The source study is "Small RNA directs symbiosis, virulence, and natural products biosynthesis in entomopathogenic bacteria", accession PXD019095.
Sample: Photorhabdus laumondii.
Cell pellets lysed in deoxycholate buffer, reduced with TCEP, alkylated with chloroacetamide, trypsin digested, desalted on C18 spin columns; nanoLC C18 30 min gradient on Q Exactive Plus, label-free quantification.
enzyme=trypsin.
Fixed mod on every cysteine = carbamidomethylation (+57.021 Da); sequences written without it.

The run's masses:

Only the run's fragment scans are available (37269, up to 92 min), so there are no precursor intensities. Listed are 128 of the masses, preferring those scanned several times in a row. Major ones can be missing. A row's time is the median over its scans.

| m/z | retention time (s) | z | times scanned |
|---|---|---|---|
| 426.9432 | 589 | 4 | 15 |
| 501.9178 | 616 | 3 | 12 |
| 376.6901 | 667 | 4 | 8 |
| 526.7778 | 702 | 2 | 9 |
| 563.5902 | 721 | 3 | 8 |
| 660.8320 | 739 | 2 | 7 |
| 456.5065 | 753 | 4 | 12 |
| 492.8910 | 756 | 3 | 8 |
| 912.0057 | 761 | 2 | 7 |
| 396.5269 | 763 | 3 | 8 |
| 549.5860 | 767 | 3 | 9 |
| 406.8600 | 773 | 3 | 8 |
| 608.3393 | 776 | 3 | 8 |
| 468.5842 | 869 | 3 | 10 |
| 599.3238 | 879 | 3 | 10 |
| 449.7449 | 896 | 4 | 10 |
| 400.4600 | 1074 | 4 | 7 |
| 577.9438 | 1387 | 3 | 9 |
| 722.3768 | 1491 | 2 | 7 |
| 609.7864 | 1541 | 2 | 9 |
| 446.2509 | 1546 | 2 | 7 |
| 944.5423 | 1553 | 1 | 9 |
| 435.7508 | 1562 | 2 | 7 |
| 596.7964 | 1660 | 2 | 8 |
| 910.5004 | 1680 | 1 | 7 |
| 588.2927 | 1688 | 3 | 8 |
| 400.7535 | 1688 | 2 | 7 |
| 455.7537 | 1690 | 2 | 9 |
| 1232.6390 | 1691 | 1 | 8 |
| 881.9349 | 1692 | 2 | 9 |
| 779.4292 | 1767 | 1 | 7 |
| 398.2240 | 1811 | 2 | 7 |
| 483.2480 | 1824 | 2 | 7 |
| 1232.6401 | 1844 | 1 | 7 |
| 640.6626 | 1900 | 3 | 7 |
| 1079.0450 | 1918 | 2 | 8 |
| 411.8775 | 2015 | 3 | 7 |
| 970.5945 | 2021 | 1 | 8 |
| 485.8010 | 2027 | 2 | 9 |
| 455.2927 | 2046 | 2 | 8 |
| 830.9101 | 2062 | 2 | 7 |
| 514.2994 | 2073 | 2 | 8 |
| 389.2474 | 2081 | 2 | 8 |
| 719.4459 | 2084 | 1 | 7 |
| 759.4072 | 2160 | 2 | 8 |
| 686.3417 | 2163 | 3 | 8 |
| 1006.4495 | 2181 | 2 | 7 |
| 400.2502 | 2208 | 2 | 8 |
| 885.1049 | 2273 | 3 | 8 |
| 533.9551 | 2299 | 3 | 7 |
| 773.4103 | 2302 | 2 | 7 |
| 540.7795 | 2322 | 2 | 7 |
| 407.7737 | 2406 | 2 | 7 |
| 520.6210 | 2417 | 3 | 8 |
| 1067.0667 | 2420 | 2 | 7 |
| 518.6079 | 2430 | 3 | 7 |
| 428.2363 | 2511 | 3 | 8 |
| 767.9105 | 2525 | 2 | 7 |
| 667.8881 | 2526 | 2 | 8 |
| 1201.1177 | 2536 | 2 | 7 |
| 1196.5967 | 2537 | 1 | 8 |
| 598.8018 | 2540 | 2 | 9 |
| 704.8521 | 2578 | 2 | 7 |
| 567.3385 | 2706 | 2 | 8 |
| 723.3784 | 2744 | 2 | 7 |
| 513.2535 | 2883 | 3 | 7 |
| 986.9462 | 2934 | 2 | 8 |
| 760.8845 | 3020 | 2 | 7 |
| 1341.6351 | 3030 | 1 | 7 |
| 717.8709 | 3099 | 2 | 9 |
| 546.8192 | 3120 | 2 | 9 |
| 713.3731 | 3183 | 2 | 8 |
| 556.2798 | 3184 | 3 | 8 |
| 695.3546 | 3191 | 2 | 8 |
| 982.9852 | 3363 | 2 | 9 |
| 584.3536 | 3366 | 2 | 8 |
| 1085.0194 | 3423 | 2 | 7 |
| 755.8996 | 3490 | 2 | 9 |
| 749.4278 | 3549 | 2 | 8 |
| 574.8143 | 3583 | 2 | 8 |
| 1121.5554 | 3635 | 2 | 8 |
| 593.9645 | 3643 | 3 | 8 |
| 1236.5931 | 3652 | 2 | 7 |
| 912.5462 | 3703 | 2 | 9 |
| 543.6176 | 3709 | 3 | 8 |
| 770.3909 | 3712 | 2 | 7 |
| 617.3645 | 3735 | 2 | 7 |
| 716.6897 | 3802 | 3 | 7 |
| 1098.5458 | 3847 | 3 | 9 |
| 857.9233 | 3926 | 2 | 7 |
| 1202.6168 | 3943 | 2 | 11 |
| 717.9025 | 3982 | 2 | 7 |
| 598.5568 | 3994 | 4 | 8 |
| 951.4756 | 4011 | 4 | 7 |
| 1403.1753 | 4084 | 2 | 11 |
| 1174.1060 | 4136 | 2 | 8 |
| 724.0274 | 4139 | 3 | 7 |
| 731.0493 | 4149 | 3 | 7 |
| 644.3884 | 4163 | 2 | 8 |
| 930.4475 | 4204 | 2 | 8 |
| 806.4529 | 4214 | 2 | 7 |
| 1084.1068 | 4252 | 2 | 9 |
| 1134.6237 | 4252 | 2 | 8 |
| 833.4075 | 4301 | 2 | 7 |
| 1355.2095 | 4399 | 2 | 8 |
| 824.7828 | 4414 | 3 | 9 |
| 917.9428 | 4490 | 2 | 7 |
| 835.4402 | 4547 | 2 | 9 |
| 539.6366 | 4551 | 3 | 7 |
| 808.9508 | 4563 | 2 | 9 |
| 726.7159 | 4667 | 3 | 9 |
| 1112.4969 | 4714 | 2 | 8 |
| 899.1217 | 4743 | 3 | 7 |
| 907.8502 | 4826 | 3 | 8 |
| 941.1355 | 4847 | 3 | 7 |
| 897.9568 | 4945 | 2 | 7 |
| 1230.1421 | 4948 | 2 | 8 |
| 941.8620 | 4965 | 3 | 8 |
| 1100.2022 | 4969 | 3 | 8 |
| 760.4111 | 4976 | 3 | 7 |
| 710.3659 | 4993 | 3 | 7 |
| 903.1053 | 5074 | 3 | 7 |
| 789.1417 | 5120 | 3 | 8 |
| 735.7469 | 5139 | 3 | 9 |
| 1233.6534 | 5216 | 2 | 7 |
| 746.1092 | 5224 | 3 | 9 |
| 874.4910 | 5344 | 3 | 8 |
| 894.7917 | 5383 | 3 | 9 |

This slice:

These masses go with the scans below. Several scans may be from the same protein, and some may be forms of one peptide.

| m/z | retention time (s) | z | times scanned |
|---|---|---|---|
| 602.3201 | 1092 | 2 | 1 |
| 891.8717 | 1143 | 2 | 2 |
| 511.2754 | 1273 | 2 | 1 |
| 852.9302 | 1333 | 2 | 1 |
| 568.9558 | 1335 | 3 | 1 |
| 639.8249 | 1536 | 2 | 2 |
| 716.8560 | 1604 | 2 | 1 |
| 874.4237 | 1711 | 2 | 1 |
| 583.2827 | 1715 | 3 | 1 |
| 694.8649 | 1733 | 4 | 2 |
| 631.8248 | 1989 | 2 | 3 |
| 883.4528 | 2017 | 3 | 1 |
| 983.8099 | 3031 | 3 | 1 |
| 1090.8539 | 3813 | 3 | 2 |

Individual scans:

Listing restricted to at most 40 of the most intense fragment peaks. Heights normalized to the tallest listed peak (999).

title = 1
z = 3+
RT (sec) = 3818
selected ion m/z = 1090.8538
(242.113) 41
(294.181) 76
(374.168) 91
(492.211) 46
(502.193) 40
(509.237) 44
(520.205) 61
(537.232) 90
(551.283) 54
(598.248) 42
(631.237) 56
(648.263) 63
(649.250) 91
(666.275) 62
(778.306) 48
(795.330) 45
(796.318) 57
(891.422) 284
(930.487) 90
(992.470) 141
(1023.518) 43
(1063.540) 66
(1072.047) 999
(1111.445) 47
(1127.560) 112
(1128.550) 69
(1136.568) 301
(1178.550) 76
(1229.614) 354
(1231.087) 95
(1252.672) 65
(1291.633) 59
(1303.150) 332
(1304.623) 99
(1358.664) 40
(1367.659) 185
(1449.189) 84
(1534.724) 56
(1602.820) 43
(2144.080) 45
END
Possible sequences:
#1 TTGNYEFWEPGETRPTILWTPNEQEFK (99%)
Protein: Killer protein of pyocin s3 (GPY51_13220, A0A6L9JLV3)
Peak assignments:
1072.047 y18^2+
1229.614 y20^2+
1303.150 y21^2+
1136.568 y19^2+
891.422 y7
1367.659 y22^2+
992.470 y8
1127.560 y19-H2O^2+
649.250 b6-NH3
374.168 b4
537.232 b5
930.487 y15^2+
1449.189 y23^2+
1178.550 y9
294.181 y2
1063.540 y18-NH3^2+
648.263 b6-H2O
666.275 b6
520.205 b5-NH3
1291.633 y10
796.318 b7-NH3
1534.724 y25^2+
551.283 y4
1111.445 b9-NH3
795.330 b7-H2O
509.237 a5
1602.820 y13
1023.518 y17^2+
598.248 int. PNEQE
242.113 b3-H2O
1358.664 y22-H2O^2+

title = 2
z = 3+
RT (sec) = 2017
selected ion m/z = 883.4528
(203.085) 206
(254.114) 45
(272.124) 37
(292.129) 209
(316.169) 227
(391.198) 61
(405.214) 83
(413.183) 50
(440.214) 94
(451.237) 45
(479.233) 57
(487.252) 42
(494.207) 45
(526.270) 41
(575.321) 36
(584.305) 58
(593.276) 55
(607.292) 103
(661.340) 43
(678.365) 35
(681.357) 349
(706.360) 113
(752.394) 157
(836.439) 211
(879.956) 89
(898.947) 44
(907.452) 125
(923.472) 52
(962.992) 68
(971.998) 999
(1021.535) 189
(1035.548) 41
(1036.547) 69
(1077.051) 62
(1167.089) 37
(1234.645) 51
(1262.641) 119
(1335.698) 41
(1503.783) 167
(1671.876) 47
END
Possible sequences:
#1 MAIYQVPSSPAPATAQKPEPPPQDK (99%)
Protein: Killer protein of pyocin s3 (GPY51_13220, A0A6L9JLV3)
Peak assignments:
971.998 y19^2+
681.357 y6
316.169 b3
836.439 y16^2+
292.129 int. YQ
203.085 b2
1021.535 y20^2+
1503.783 y14
752.394 y14^2+
907.452 y8
706.360 b6
607.292 b5
440.214 int. PSSPA
879.956 y17^2+
405.214 int. IYQ
962.992 y19-H2O^2+
1077.051 y21-NH3^2+
391.198 int. YQV
584.305 y5
479.233 b4
923.472 y18^2+
1234.645 y11
1671.876 y16
451.237 a4
254.114 int. PSS-H2O
487.252 y4
1335.698 y12
1035.548 y9
272.124 int. PSS
1167.089 y22^2+
678.365 a6

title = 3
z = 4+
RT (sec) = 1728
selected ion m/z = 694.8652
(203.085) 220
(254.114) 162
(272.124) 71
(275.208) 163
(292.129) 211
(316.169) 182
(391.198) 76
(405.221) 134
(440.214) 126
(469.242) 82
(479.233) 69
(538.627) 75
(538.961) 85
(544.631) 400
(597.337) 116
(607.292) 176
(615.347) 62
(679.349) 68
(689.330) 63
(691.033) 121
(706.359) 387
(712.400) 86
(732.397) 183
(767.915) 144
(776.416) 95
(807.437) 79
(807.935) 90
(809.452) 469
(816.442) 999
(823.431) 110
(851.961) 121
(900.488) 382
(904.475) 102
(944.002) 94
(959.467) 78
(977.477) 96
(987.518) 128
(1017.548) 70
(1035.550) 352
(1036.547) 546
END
Relative to scan 2, the neutral mass is about 128.10 Da heavier. Shared peaks include scan 2's b2, b3, b4, b5 and b6. Moved by the same mass, divided by the ion's charge: that scan's y4 to 615.347 (y5 here), y5 to 712.400 (y6 here), y6 to 809.452 (y7 here), y8 to 1035.550 (y9 here), y14^2+ to 816.442 (y15^2+ here).
Possible sequences:
#1 MAIYQVPSSPAPATAQKPEPPPQDKK (99%)
Protein: Killer protein of pyocin s3 (GPY51_13220, A0A6L9JLV3)
Peak assignments:
816.442 y15^2+
809.452 y7
544.631 y15^3+
706.359 b6
900.488 y17^2+
1035.550 y9
203.085 b2
292.129 int. YQ
732.397 y13^2+
316.169 b3
607.292 b5
275.208 y2
254.114 int. PSS-H2O
767.915 y14^2+
987.518 y19^2+
440.214 int. PSSPA
691.033 y20^3+
851.961 y16^2+
597.337 y5-H2O
977.477 b9
944.002 y18^2+
807.935 y15-NH3^2+
712.400 y6
469.242 int. PQDK
807.437 y15-H2O^2+
959.467 b9-H2O
391.198 int. YQV
272.124 int. PSS
479.233 b4
689.330 b6-NH3
615.347 y5

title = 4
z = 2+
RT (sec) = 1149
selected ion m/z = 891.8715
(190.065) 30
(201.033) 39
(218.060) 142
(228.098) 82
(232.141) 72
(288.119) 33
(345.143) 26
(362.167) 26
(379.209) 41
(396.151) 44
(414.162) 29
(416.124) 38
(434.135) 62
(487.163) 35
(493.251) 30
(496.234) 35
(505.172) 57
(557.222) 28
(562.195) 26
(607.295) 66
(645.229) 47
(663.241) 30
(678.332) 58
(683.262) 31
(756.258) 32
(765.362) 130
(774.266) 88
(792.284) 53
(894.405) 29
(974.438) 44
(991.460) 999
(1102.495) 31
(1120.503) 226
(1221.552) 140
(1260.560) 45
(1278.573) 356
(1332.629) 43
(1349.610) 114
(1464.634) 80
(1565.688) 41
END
Possible sequences:
#1 GCTDAGTEPESANNFGR (99%)
Protein: Killer protein of pyocin s3 (GPY51_13220, A0A6L9JLV3)
Peak assignments:
991.460 y9
1278.573 y12
1120.503 y10
218.060 b2
1221.552 y11
765.362 y7
1349.610 y13
774.266 b8-H2O
1464.634 y14
232.141 y2
607.295 y5
434.135 b4
678.332 y6
505.172 b5
792.284 b8
645.229 b7-H2O
1260.560 y12-H2O
974.438 y9-NH3
1565.688 y15
379.209 y3
416.124 b4-H2O
496.234 y9^2+
487.163 b5-H2O
288.119 int. TDA
1102.495 y10-H2O
190.065 a2
663.241 b7
493.251 y4
894.405 y8
562.195 b6
345.143 int. TDAG

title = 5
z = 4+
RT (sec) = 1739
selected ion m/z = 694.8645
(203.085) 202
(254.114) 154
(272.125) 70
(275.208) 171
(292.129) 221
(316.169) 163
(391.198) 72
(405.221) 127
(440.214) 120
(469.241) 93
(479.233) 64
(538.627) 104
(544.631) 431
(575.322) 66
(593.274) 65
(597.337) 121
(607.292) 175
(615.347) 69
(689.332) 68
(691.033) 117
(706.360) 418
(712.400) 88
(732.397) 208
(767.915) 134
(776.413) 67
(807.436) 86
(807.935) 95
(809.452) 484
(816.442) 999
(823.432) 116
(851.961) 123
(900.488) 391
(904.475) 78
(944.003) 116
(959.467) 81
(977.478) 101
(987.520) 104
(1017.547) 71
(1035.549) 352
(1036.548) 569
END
Same precursor as scan 3 and at about the same time. Recurring here: that scan's y14^2+, y15^2+, y15^3+, y16^2+, y17^2+, y18^2+, y19^2+ and y20^3+.
Possible sequences:
#1 MAIYQVPSSPAPATAQKPEPPPQDKK (99%)
Protein: Killer protein of pyocin s3 (GPY51_13220, A0A6L9JLV3)
Peak assignments:
816.442 y15^2+
809.452 y7
544.631 y15^3+
706.360 b6
900.488 y17^2+
1035.549 y9
292.129 int. YQ
732.397 y13^2+
203.085 b2
607.292 b5
275.208 y2
316.169 b3
254.114 int. PSS-H2O
767.915 y14^2+
851.961 y16^2+
597.337 y5-H2O
440.214 int. PSSPA
691.033 y20^3+
944.003 y18^2+
987.520 y19^2+
977.478 b9
807.935 y15-NH3^2+
469.241 int. PQDK
712.400 y6
807.436 y15-H2O^2+
959.467 b9-H2O
391.198 int. YQV
1017.547 y9-H2O
272.125 int. PSS
615.347 y5
689.332 b6-NH3
479.233 b4

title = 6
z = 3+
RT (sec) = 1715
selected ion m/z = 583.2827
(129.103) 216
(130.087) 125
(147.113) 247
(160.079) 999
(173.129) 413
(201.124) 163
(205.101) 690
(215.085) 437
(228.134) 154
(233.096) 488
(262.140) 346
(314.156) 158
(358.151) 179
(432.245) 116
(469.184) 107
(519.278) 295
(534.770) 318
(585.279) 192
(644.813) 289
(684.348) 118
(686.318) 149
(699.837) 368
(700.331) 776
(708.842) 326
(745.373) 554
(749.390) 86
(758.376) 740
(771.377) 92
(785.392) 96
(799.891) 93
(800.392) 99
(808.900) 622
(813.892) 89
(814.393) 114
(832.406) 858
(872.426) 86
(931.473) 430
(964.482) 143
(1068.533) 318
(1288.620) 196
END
Possible sequences:
#1 MTVQGYHVSPESGLDK (99%)
Protein: Killer protein of pyocin s3 (GPY51_13220, A0A6L9JLV3)
Peak assignments:
832.406 y8
700.331 y13-NH3^2+
758.376 y14^2+
205.101 a2
808.900 y15^2+
745.373 y7
233.096 b2
215.085 b2-H2O
931.473 y9
173.129 int. TV-CO
699.837 y13-H2O^2+
262.140 y2
708.842 y13^2+
534.770 y10^2+
1068.533 y10
519.278 y5
644.813 y12^2+
147.113 y1
129.103 y1-H2O
1288.620 y12
358.151 int. GYH
201.124 int. TV
314.156 b3-H2O
228.134 int. VQ
130.087 y1-NH3
432.245 y4
814.393 y8-H2O
800.392 y15-NH3^2+
799.891 y15-H2O^2+

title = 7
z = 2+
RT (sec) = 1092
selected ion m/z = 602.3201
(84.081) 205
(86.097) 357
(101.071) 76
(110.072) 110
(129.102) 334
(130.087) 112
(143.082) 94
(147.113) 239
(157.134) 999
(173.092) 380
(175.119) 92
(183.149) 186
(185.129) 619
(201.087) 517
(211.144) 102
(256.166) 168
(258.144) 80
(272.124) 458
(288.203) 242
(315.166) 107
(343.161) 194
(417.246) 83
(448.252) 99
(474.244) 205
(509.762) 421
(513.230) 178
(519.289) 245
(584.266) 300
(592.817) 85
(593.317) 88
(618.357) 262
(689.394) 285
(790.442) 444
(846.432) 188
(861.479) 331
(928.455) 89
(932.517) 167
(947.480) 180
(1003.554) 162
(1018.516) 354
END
Possible sequences:
#1 AEAAATAVAATTR (99%)
Protein: Killer protein of pyocin s3 (GPY51_13220, A0A6L9JLV3)
Peak assignments:
201.087 b2
272.124 b3
790.442 y8
173.092 a2
861.479 y9
689.394 y7
618.357 y6
519.289 y5
343.161 b4
932.517 y10
1003.554 y11
315.166 a4
448.252 y4
175.119 y1
593.317 prec-H2O^2+

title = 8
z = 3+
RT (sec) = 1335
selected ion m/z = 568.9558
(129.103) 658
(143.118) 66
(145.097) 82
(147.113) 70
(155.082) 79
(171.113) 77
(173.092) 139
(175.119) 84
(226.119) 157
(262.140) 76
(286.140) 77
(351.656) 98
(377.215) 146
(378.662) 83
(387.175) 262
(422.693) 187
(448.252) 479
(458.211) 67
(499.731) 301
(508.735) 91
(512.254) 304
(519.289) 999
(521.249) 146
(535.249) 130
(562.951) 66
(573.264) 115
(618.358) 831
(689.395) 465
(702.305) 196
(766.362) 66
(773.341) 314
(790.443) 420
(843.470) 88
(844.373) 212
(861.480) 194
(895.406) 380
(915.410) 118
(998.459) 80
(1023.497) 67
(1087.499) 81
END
Compared with scan 7, the neutral mass is about 501.22 Da heavier. The peaks in common include that scan's y1, y4, y5, y6, y7, y8 and y9. Moved by the same mass: that scan's b2 to 702.305 (b7 here), b3 to 773.341 (b8 here), b4 to 844.373 (b9 here).
Possible sequences:
#1 SGKDNAEAAATAVAATTR (99%)
Protein: Killer protein of pyocin s3 (GPY51_13220, A0A6L9JLV3)
Peak assignments:
519.289 y5
618.358 y6
448.252 y4
689.395 y7
790.443 y8
773.341 b8
499.731 b11-H2O^2+
387.175 b8^2+
844.373 b9
702.305 b7
861.480 y9
422.693 b9^2+
377.215 y3
173.092 int. AT
535.249 b12-H2O^2+
915.410 b10
573.264 b6
351.656 b7^2+
508.735 b11^2+
843.470 y9-H2O
175.119 y1
378.662 b8-NH3^2+
145.097 int. AT-CO
1087.499 b12
998.459 b11-H2O
155.082 int. AT-H2O
171.113 int. AV
458.211 b10^2+
143.118 int. AV-CO
562.951 prec-H2O^3+

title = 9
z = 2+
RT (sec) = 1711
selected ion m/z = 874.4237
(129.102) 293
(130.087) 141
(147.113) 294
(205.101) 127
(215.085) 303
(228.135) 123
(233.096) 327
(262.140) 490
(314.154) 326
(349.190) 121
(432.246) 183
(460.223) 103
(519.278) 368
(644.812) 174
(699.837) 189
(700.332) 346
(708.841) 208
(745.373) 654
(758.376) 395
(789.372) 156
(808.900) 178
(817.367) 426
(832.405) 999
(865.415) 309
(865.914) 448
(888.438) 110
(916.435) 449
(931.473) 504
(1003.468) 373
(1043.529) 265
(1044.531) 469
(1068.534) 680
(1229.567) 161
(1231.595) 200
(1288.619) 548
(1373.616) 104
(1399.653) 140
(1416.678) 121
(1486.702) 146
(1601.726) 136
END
Same neutral mass as scan 6, at another charge and at about the same time. Recurring here: that scan's y8, y9, y10, y12, y12^2+, y13^2+, y14^2+ and y15^2+.
Possible sequences:
#1 MTVQGYHVSPESGLDK (99%)
Protein: Killer protein of pyocin s3 (GPY51_13220, A0A6L9JLV3)
Peak assignments:
832.405 y8
1068.534 y10
745.373 y7
1288.619 y12
931.473 y9
262.140 y2
916.435 b8
865.914 prec-NH3^2+
817.367 b7
758.376 y14^2+
1003.468 b9
519.278 y5
700.332 y13-NH3^2+
233.096 b2
314.154 b3-H2O
865.415 prec-H2O^2+
215.085 b2-H2O
147.113 y1
129.102 y1-H2O
708.841 y13^2+
1231.595 y11
699.837 y13-H2O^2+
432.246 y4
808.900 y15^2+
644.812 y12^2+
1229.567 b11
789.372 a7
1486.702 b14
130.087 y1-NH3
1399.653 y13-NH3
1601.726 b15
205.101 a2
228.135 int. VQ
1416.678 y13
888.438 a8
1373.616 b13
460.223 b4

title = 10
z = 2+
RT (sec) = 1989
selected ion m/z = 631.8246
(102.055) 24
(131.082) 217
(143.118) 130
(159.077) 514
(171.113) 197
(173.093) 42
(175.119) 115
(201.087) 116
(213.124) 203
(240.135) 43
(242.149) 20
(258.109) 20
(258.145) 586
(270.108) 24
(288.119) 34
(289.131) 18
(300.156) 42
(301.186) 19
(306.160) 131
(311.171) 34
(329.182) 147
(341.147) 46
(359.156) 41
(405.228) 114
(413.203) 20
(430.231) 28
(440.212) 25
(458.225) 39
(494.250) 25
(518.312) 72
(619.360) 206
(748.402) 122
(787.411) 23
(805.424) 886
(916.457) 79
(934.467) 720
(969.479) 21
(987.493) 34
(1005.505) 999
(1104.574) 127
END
Possible sequences:
#1 SAVAEGETLVMR (99%)
Protein: Killer protein of pyocin s3 (GPY51_13220, A0A6L9JLV3)
Peak assignments:
1005.505 y9
805.424 y7
934.467 y8
258.145 b3
159.077 b2
131.082 a2
619.360 y5
171.113 int. AV
329.182 b4
306.160 y2
143.118 int. AV-CO
1104.574 y10
748.402 y6
201.087 int. AE
175.119 y1
405.228 y3
916.457 y8-H2O
518.312 y4
240.135 b3-H2O
173.093 int. AE-CO
300.156 int. VAE
458.225 b5
311.171 b4-H2O
987.493 y9-H2O
288.119 int. GET
430.231 a5
494.250 y9-H2O^2+
440.212 b5-H2O
270.108 int. GET-H2O
102.055 imm E
787.411 y7-H2O
258.109 int. AEG
242.149 int. AVA
301.186 a4
289.131 y2-NH3

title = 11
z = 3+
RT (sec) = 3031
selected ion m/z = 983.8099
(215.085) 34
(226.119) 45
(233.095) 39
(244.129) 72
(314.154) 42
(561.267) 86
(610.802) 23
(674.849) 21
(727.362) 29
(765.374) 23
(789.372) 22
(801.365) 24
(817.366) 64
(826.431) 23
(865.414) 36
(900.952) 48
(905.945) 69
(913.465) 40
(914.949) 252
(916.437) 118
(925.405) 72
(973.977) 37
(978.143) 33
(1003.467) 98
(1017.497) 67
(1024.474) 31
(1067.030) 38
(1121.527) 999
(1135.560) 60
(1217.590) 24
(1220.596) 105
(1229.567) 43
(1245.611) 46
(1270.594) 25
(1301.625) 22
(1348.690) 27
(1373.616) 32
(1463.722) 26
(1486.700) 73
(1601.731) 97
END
Relative to scan 9, the neutral mass is about 1201.58 Da heavier. The peaks in common include scan 9's b2, b7, b8, b9, b11, b13, b14 and b15. Moved by the same mass, divided by the ion's charge: scan 9's y1 to 1348.690 (y11 here), y2 to 1463.722 (y12 here), y12^2+ to 1245.611 (y22^2+ here).
Possible sequences:
#1 MTVQGYHVSPESGLDKVPVCMMTLNR (99%)
Protein: Killer protein of pyocin s3 (GPY51_13220, A0A6L9JLV3)
Peak assignments:
1121.527 y9
914.949 b17^2+
916.437 b8
1220.596 y10
1003.467 b9
1601.731 b15
561.267 y9^2+
1486.700 b14
244.129 int. DK
925.405 y7
905.945 b17-H2O^2+
1017.497 y18^2+
817.366 b7
1135.560 y20^2+
1245.611 y22^2+
1229.567 b11
314.154 b3-H2O
233.095 b2
1067.030 y19^2+
973.977 y17^2+
865.414 b16^2+
215.085 b2-H2O
1373.616 b13
1024.474 y8
1348.690 y11
1463.722 y12
801.365 b15^2+
610.802 y10^2+
765.374 y6
789.372 a7
674.849 y11^2+

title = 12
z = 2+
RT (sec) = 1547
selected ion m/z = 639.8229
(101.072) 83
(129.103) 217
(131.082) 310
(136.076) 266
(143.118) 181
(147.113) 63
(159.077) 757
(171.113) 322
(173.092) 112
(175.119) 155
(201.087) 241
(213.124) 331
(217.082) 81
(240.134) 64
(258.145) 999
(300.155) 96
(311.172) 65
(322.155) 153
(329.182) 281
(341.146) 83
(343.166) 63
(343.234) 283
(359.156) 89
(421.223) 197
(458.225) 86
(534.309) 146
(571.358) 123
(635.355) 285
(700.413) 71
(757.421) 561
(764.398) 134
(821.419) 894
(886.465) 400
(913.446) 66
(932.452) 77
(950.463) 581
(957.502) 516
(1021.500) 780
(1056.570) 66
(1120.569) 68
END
Compared with scan 10, this peptide measures about 16.00 Da heavier. Shared peaks include that scan's b2, b3, b4, b5 and y1. Moved by the same mass: scan 10's y2 to 322.155, y3 to 421.223, y4 to 534.309, y5 to 635.355, y6 to 764.398.
Possible sequences:
#1 SAVAEGETLVM(ox)R (99%)
Protein: Killer protein of pyocin s3 (GPY51_13220, A0A6L9JLV3)
Peak assignments:
258.145 b3
821.419 y7
1021.500 y9
159.077 b2
950.463 y8
757.421 y7-CH4SO
957.502 y9-CH4SO
886.465 y8-CH4SO
171.113 int. AV
131.082 a2
635.355 y5
329.182 b4
201.087 int. AE
421.223 y3
143.118 int. AV-CO
175.119 y1
322.155 y2
534.309 y4
764.398 y6
571.358 y5-CH4SO
173.092 int. AE-CO
300.155 int. VAE
458.225 b5
932.452 y8-H2O
1120.569 y10
1056.570 y10-CH4SO
311.172 b4-H2O
240.134 b3-H2O

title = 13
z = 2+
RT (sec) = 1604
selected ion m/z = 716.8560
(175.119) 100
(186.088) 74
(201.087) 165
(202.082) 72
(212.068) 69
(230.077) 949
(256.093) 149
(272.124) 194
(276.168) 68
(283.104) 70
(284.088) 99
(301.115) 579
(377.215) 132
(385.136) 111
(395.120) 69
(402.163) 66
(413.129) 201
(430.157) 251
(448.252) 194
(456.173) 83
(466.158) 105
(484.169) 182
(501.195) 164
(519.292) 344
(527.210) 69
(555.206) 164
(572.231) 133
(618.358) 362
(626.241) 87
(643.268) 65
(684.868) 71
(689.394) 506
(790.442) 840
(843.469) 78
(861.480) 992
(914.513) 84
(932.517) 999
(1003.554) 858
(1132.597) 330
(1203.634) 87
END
Relative to scan 7, this peptide measures about 229.07 Da heavier. Recurring here: that scan's y4, y5, y6, y7, y8, y9, y10 and y11. Shifted by that mass: scan 7's b2 to 430.157 (b4 here), b3 to 501.195 (b5 here), b4 to 572.231 (b6 here).
Possible sequences:
#1 DNAEAAATAVAATTR (98%)
Protein: Killer protein of pyocin s3 (GPY51_13220, A0A6L9JLV3)
Peak assignments:
932.517 y10
861.480 y9
230.077 b2
1003.554 y11
790.442 y8
301.115 b3
689.394 y7
618.358 y6
519.292 y5
1132.597 y12
430.157 b4
413.129 b4-NH3
448.252 y4
272.124 int. AEA
484.169 b5-NH3
201.087 int. AE
555.206 b6-NH3
501.195 b5
572.231 b6
377.215 y3
175.119 y1
284.088 b3-NH3
626.241 b7-NH3
1203.634 y13
914.513 y10-H2O
843.469 y9-H2O
186.088 int. NA
202.082 a2
283.104 b3-H2O
212.068 b2-H2O
276.168 y2
402.163 a4
643.268 b7

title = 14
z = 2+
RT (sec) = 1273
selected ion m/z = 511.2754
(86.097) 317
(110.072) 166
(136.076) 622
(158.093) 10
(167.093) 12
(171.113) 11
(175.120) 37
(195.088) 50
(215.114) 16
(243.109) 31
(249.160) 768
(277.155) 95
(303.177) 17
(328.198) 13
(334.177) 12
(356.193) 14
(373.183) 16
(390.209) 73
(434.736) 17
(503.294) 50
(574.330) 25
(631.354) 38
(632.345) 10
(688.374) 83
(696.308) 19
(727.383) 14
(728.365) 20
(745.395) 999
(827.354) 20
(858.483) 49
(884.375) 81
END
Possible sequences:
#1 YIGGGAISAGR (99%)
Protein: Killer protein of pyocin s3 (GPY51_13220, A0A6L9JLV3)
Peak assignments:
745.395 y9
249.160 a2
136.076 imm Y
86.097 imm L/I
277.155 b2
688.374 y8
390.209 y4
503.294 y5
858.483 y10
631.354 y7
175.120 y1
243.109 int. GGGA
574.330 y6
728.365 y9-NH3
303.177 y3
215.114 y2-NH3
373.183 b4-H2O
727.383 y9-H2O
334.177 b3
171.113 int. IG
158.093 y1-NH3
632.345 b7

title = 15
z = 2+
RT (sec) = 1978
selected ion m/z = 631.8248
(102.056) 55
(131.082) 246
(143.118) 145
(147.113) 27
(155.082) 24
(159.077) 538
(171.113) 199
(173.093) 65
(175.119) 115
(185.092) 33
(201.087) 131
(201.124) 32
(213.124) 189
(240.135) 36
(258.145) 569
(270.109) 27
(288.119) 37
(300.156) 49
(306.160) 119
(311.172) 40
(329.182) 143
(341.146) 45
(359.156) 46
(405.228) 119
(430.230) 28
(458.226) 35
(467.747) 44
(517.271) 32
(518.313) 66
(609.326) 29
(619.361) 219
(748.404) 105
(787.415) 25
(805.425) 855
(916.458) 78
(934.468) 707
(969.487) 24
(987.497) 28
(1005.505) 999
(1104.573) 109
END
The same precursor as scan 10 and at about the same time. Recurring here: that scan's y3, y4, y5, y6, y7, y8, y9 and y10.
Possible sequences:
#1 SAVAEGETLVMR (99%)
Protein: Killer protein of pyocin s3 (GPY51_13220, A0A6L9JLV3)
Peak assignments:
1005.505 y9
805.425 y7
934.468 y8
258.145 b3
159.077 b2
131.082 a2
619.361 y5
171.113 int. AV
143.118 int. AV-CO
329.182 b4
201.087 int. AE
306.160 y2
405.228 y3
175.119 y1
1104.573 y10
748.404 y6
916.458 y8-H2O
518.313 y4
173.093 int. AE-CO
102.056 imm E
300.156 int. VAE
311.172 b4-H2O
288.119 int. GET
240.135 b3-H2O
458.226 b5
430.230 a5
987.497 y9-H2O
270.109 int. GET-H2O
787.415 y7-H2O

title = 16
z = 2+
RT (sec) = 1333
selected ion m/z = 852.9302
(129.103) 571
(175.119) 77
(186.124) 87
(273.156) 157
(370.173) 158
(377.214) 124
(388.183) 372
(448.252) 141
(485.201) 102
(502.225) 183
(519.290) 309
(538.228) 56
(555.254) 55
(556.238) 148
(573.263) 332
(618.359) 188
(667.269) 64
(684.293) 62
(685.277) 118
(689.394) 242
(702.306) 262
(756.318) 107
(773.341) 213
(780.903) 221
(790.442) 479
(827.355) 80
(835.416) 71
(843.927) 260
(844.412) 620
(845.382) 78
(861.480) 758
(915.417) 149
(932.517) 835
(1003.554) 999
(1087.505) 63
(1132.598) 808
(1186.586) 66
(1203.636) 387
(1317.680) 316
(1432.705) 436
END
Same neutral mass as scan 8, at another charge and at about the same time. The peaks in common include scan 8's y1, y3, y4, y5, y6, y7, y8 and y9.
Possible sequences:
#1 SGKDNAEAAATAVAATTR (99%)
Protein: Killer protein of pyocin s3 (GPY51_13220, A0A6L9JLV3)
Peak assignments:
1003.554 y11
932.517 y10
1132.598 y12
861.480 y9
790.442 y8
1432.705 y15
1203.636 y13
388.183 b4
573.263 b6
1317.680 y14
519.290 y5
702.306 b7
843.927 prec-H2O^2+
689.394 y7
780.903 y16^2+
773.341 b8
618.359 y6
502.225 b5
370.173 b4-H2O
273.156 b3
915.417 b10
556.238 b6-NH3
448.252 y4
377.214 y3
685.277 b7-NH3
756.318 b8-NH3
485.201 b5-NH3
186.124 int. GK
827.355 b9-NH3
175.119 y1
1087.505 b12
684.293 b7-H2O
555.254 b6-H2O

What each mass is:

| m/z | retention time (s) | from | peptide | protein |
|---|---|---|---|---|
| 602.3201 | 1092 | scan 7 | AEAAATAVAATTR | Killer protein of pyocin s3 (A0A6L9JLV3) |
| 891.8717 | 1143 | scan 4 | GCTDAGTEPESANNFGR | Killer protein of pyocin s3 (A0A6L9JLV3) |
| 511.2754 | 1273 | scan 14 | YIGGGAISAGR | Killer protein of pyocin s3 (A0A6L9JLV3) |
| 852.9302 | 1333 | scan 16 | SGKDNAEAAATAVAATTR | Killer protein of pyocin s3 (A0A6L9JLV3) |
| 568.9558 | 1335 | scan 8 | SGKDNAEAAATAVAATTR | Killer protein of pyocin s3 (A0A6L9JLV3) |
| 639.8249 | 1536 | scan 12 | SAVAEGETLVM(ox)R | Killer protein of pyocin s3 (A0A6L9JLV3) |
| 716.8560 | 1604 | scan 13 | DNAEAAATAVAATTR | Killer protein of pyocin s3 (A0A6L9JLV3) |
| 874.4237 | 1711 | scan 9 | MTVQGYHVSPESGLDK | Killer protein of pyocin s3 (A0A6L9JLV3) |
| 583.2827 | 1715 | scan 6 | MTVQGYHVSPESGLDK | Killer protein of pyocin s3 (A0A6L9JLV3) |
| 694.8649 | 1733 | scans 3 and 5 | MAIYQVPSSPAPATAQKPEPPPQDKK | Killer protein of pyocin s3 (A0A6L9JLV3) |
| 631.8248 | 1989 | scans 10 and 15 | SAVAEGETLVMR | Killer protein of pyocin s3 (A0A6L9JLV3) |
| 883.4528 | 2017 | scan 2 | MAIYQVPSSPAPATAQKPEPPPQDK | Killer protein of pyocin s3 (A0A6L9JLV3) |
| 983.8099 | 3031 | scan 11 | MTVQGYHVSPESGLDKVPVCMMTLNR | Killer protein of pyocin s3 (A0A6L9JLV3) |
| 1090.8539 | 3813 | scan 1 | TTGNYEFWEPGETRPTILWTPNEQEFK | Killer protein of pyocin s3 (A0A6L9JLV3) |

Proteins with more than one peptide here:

- Scans 1, 2, 3, 4, 5, 6, 7, 8, 9, 10, 11, 12, 13, 14, 15 and 16: 11 peptides of Killer protein of pyocin s3 (GPY51_13220, A0A6L9JLV3). These scans cover residues 142-184, 206-246 and 307-359 of its 553 residues.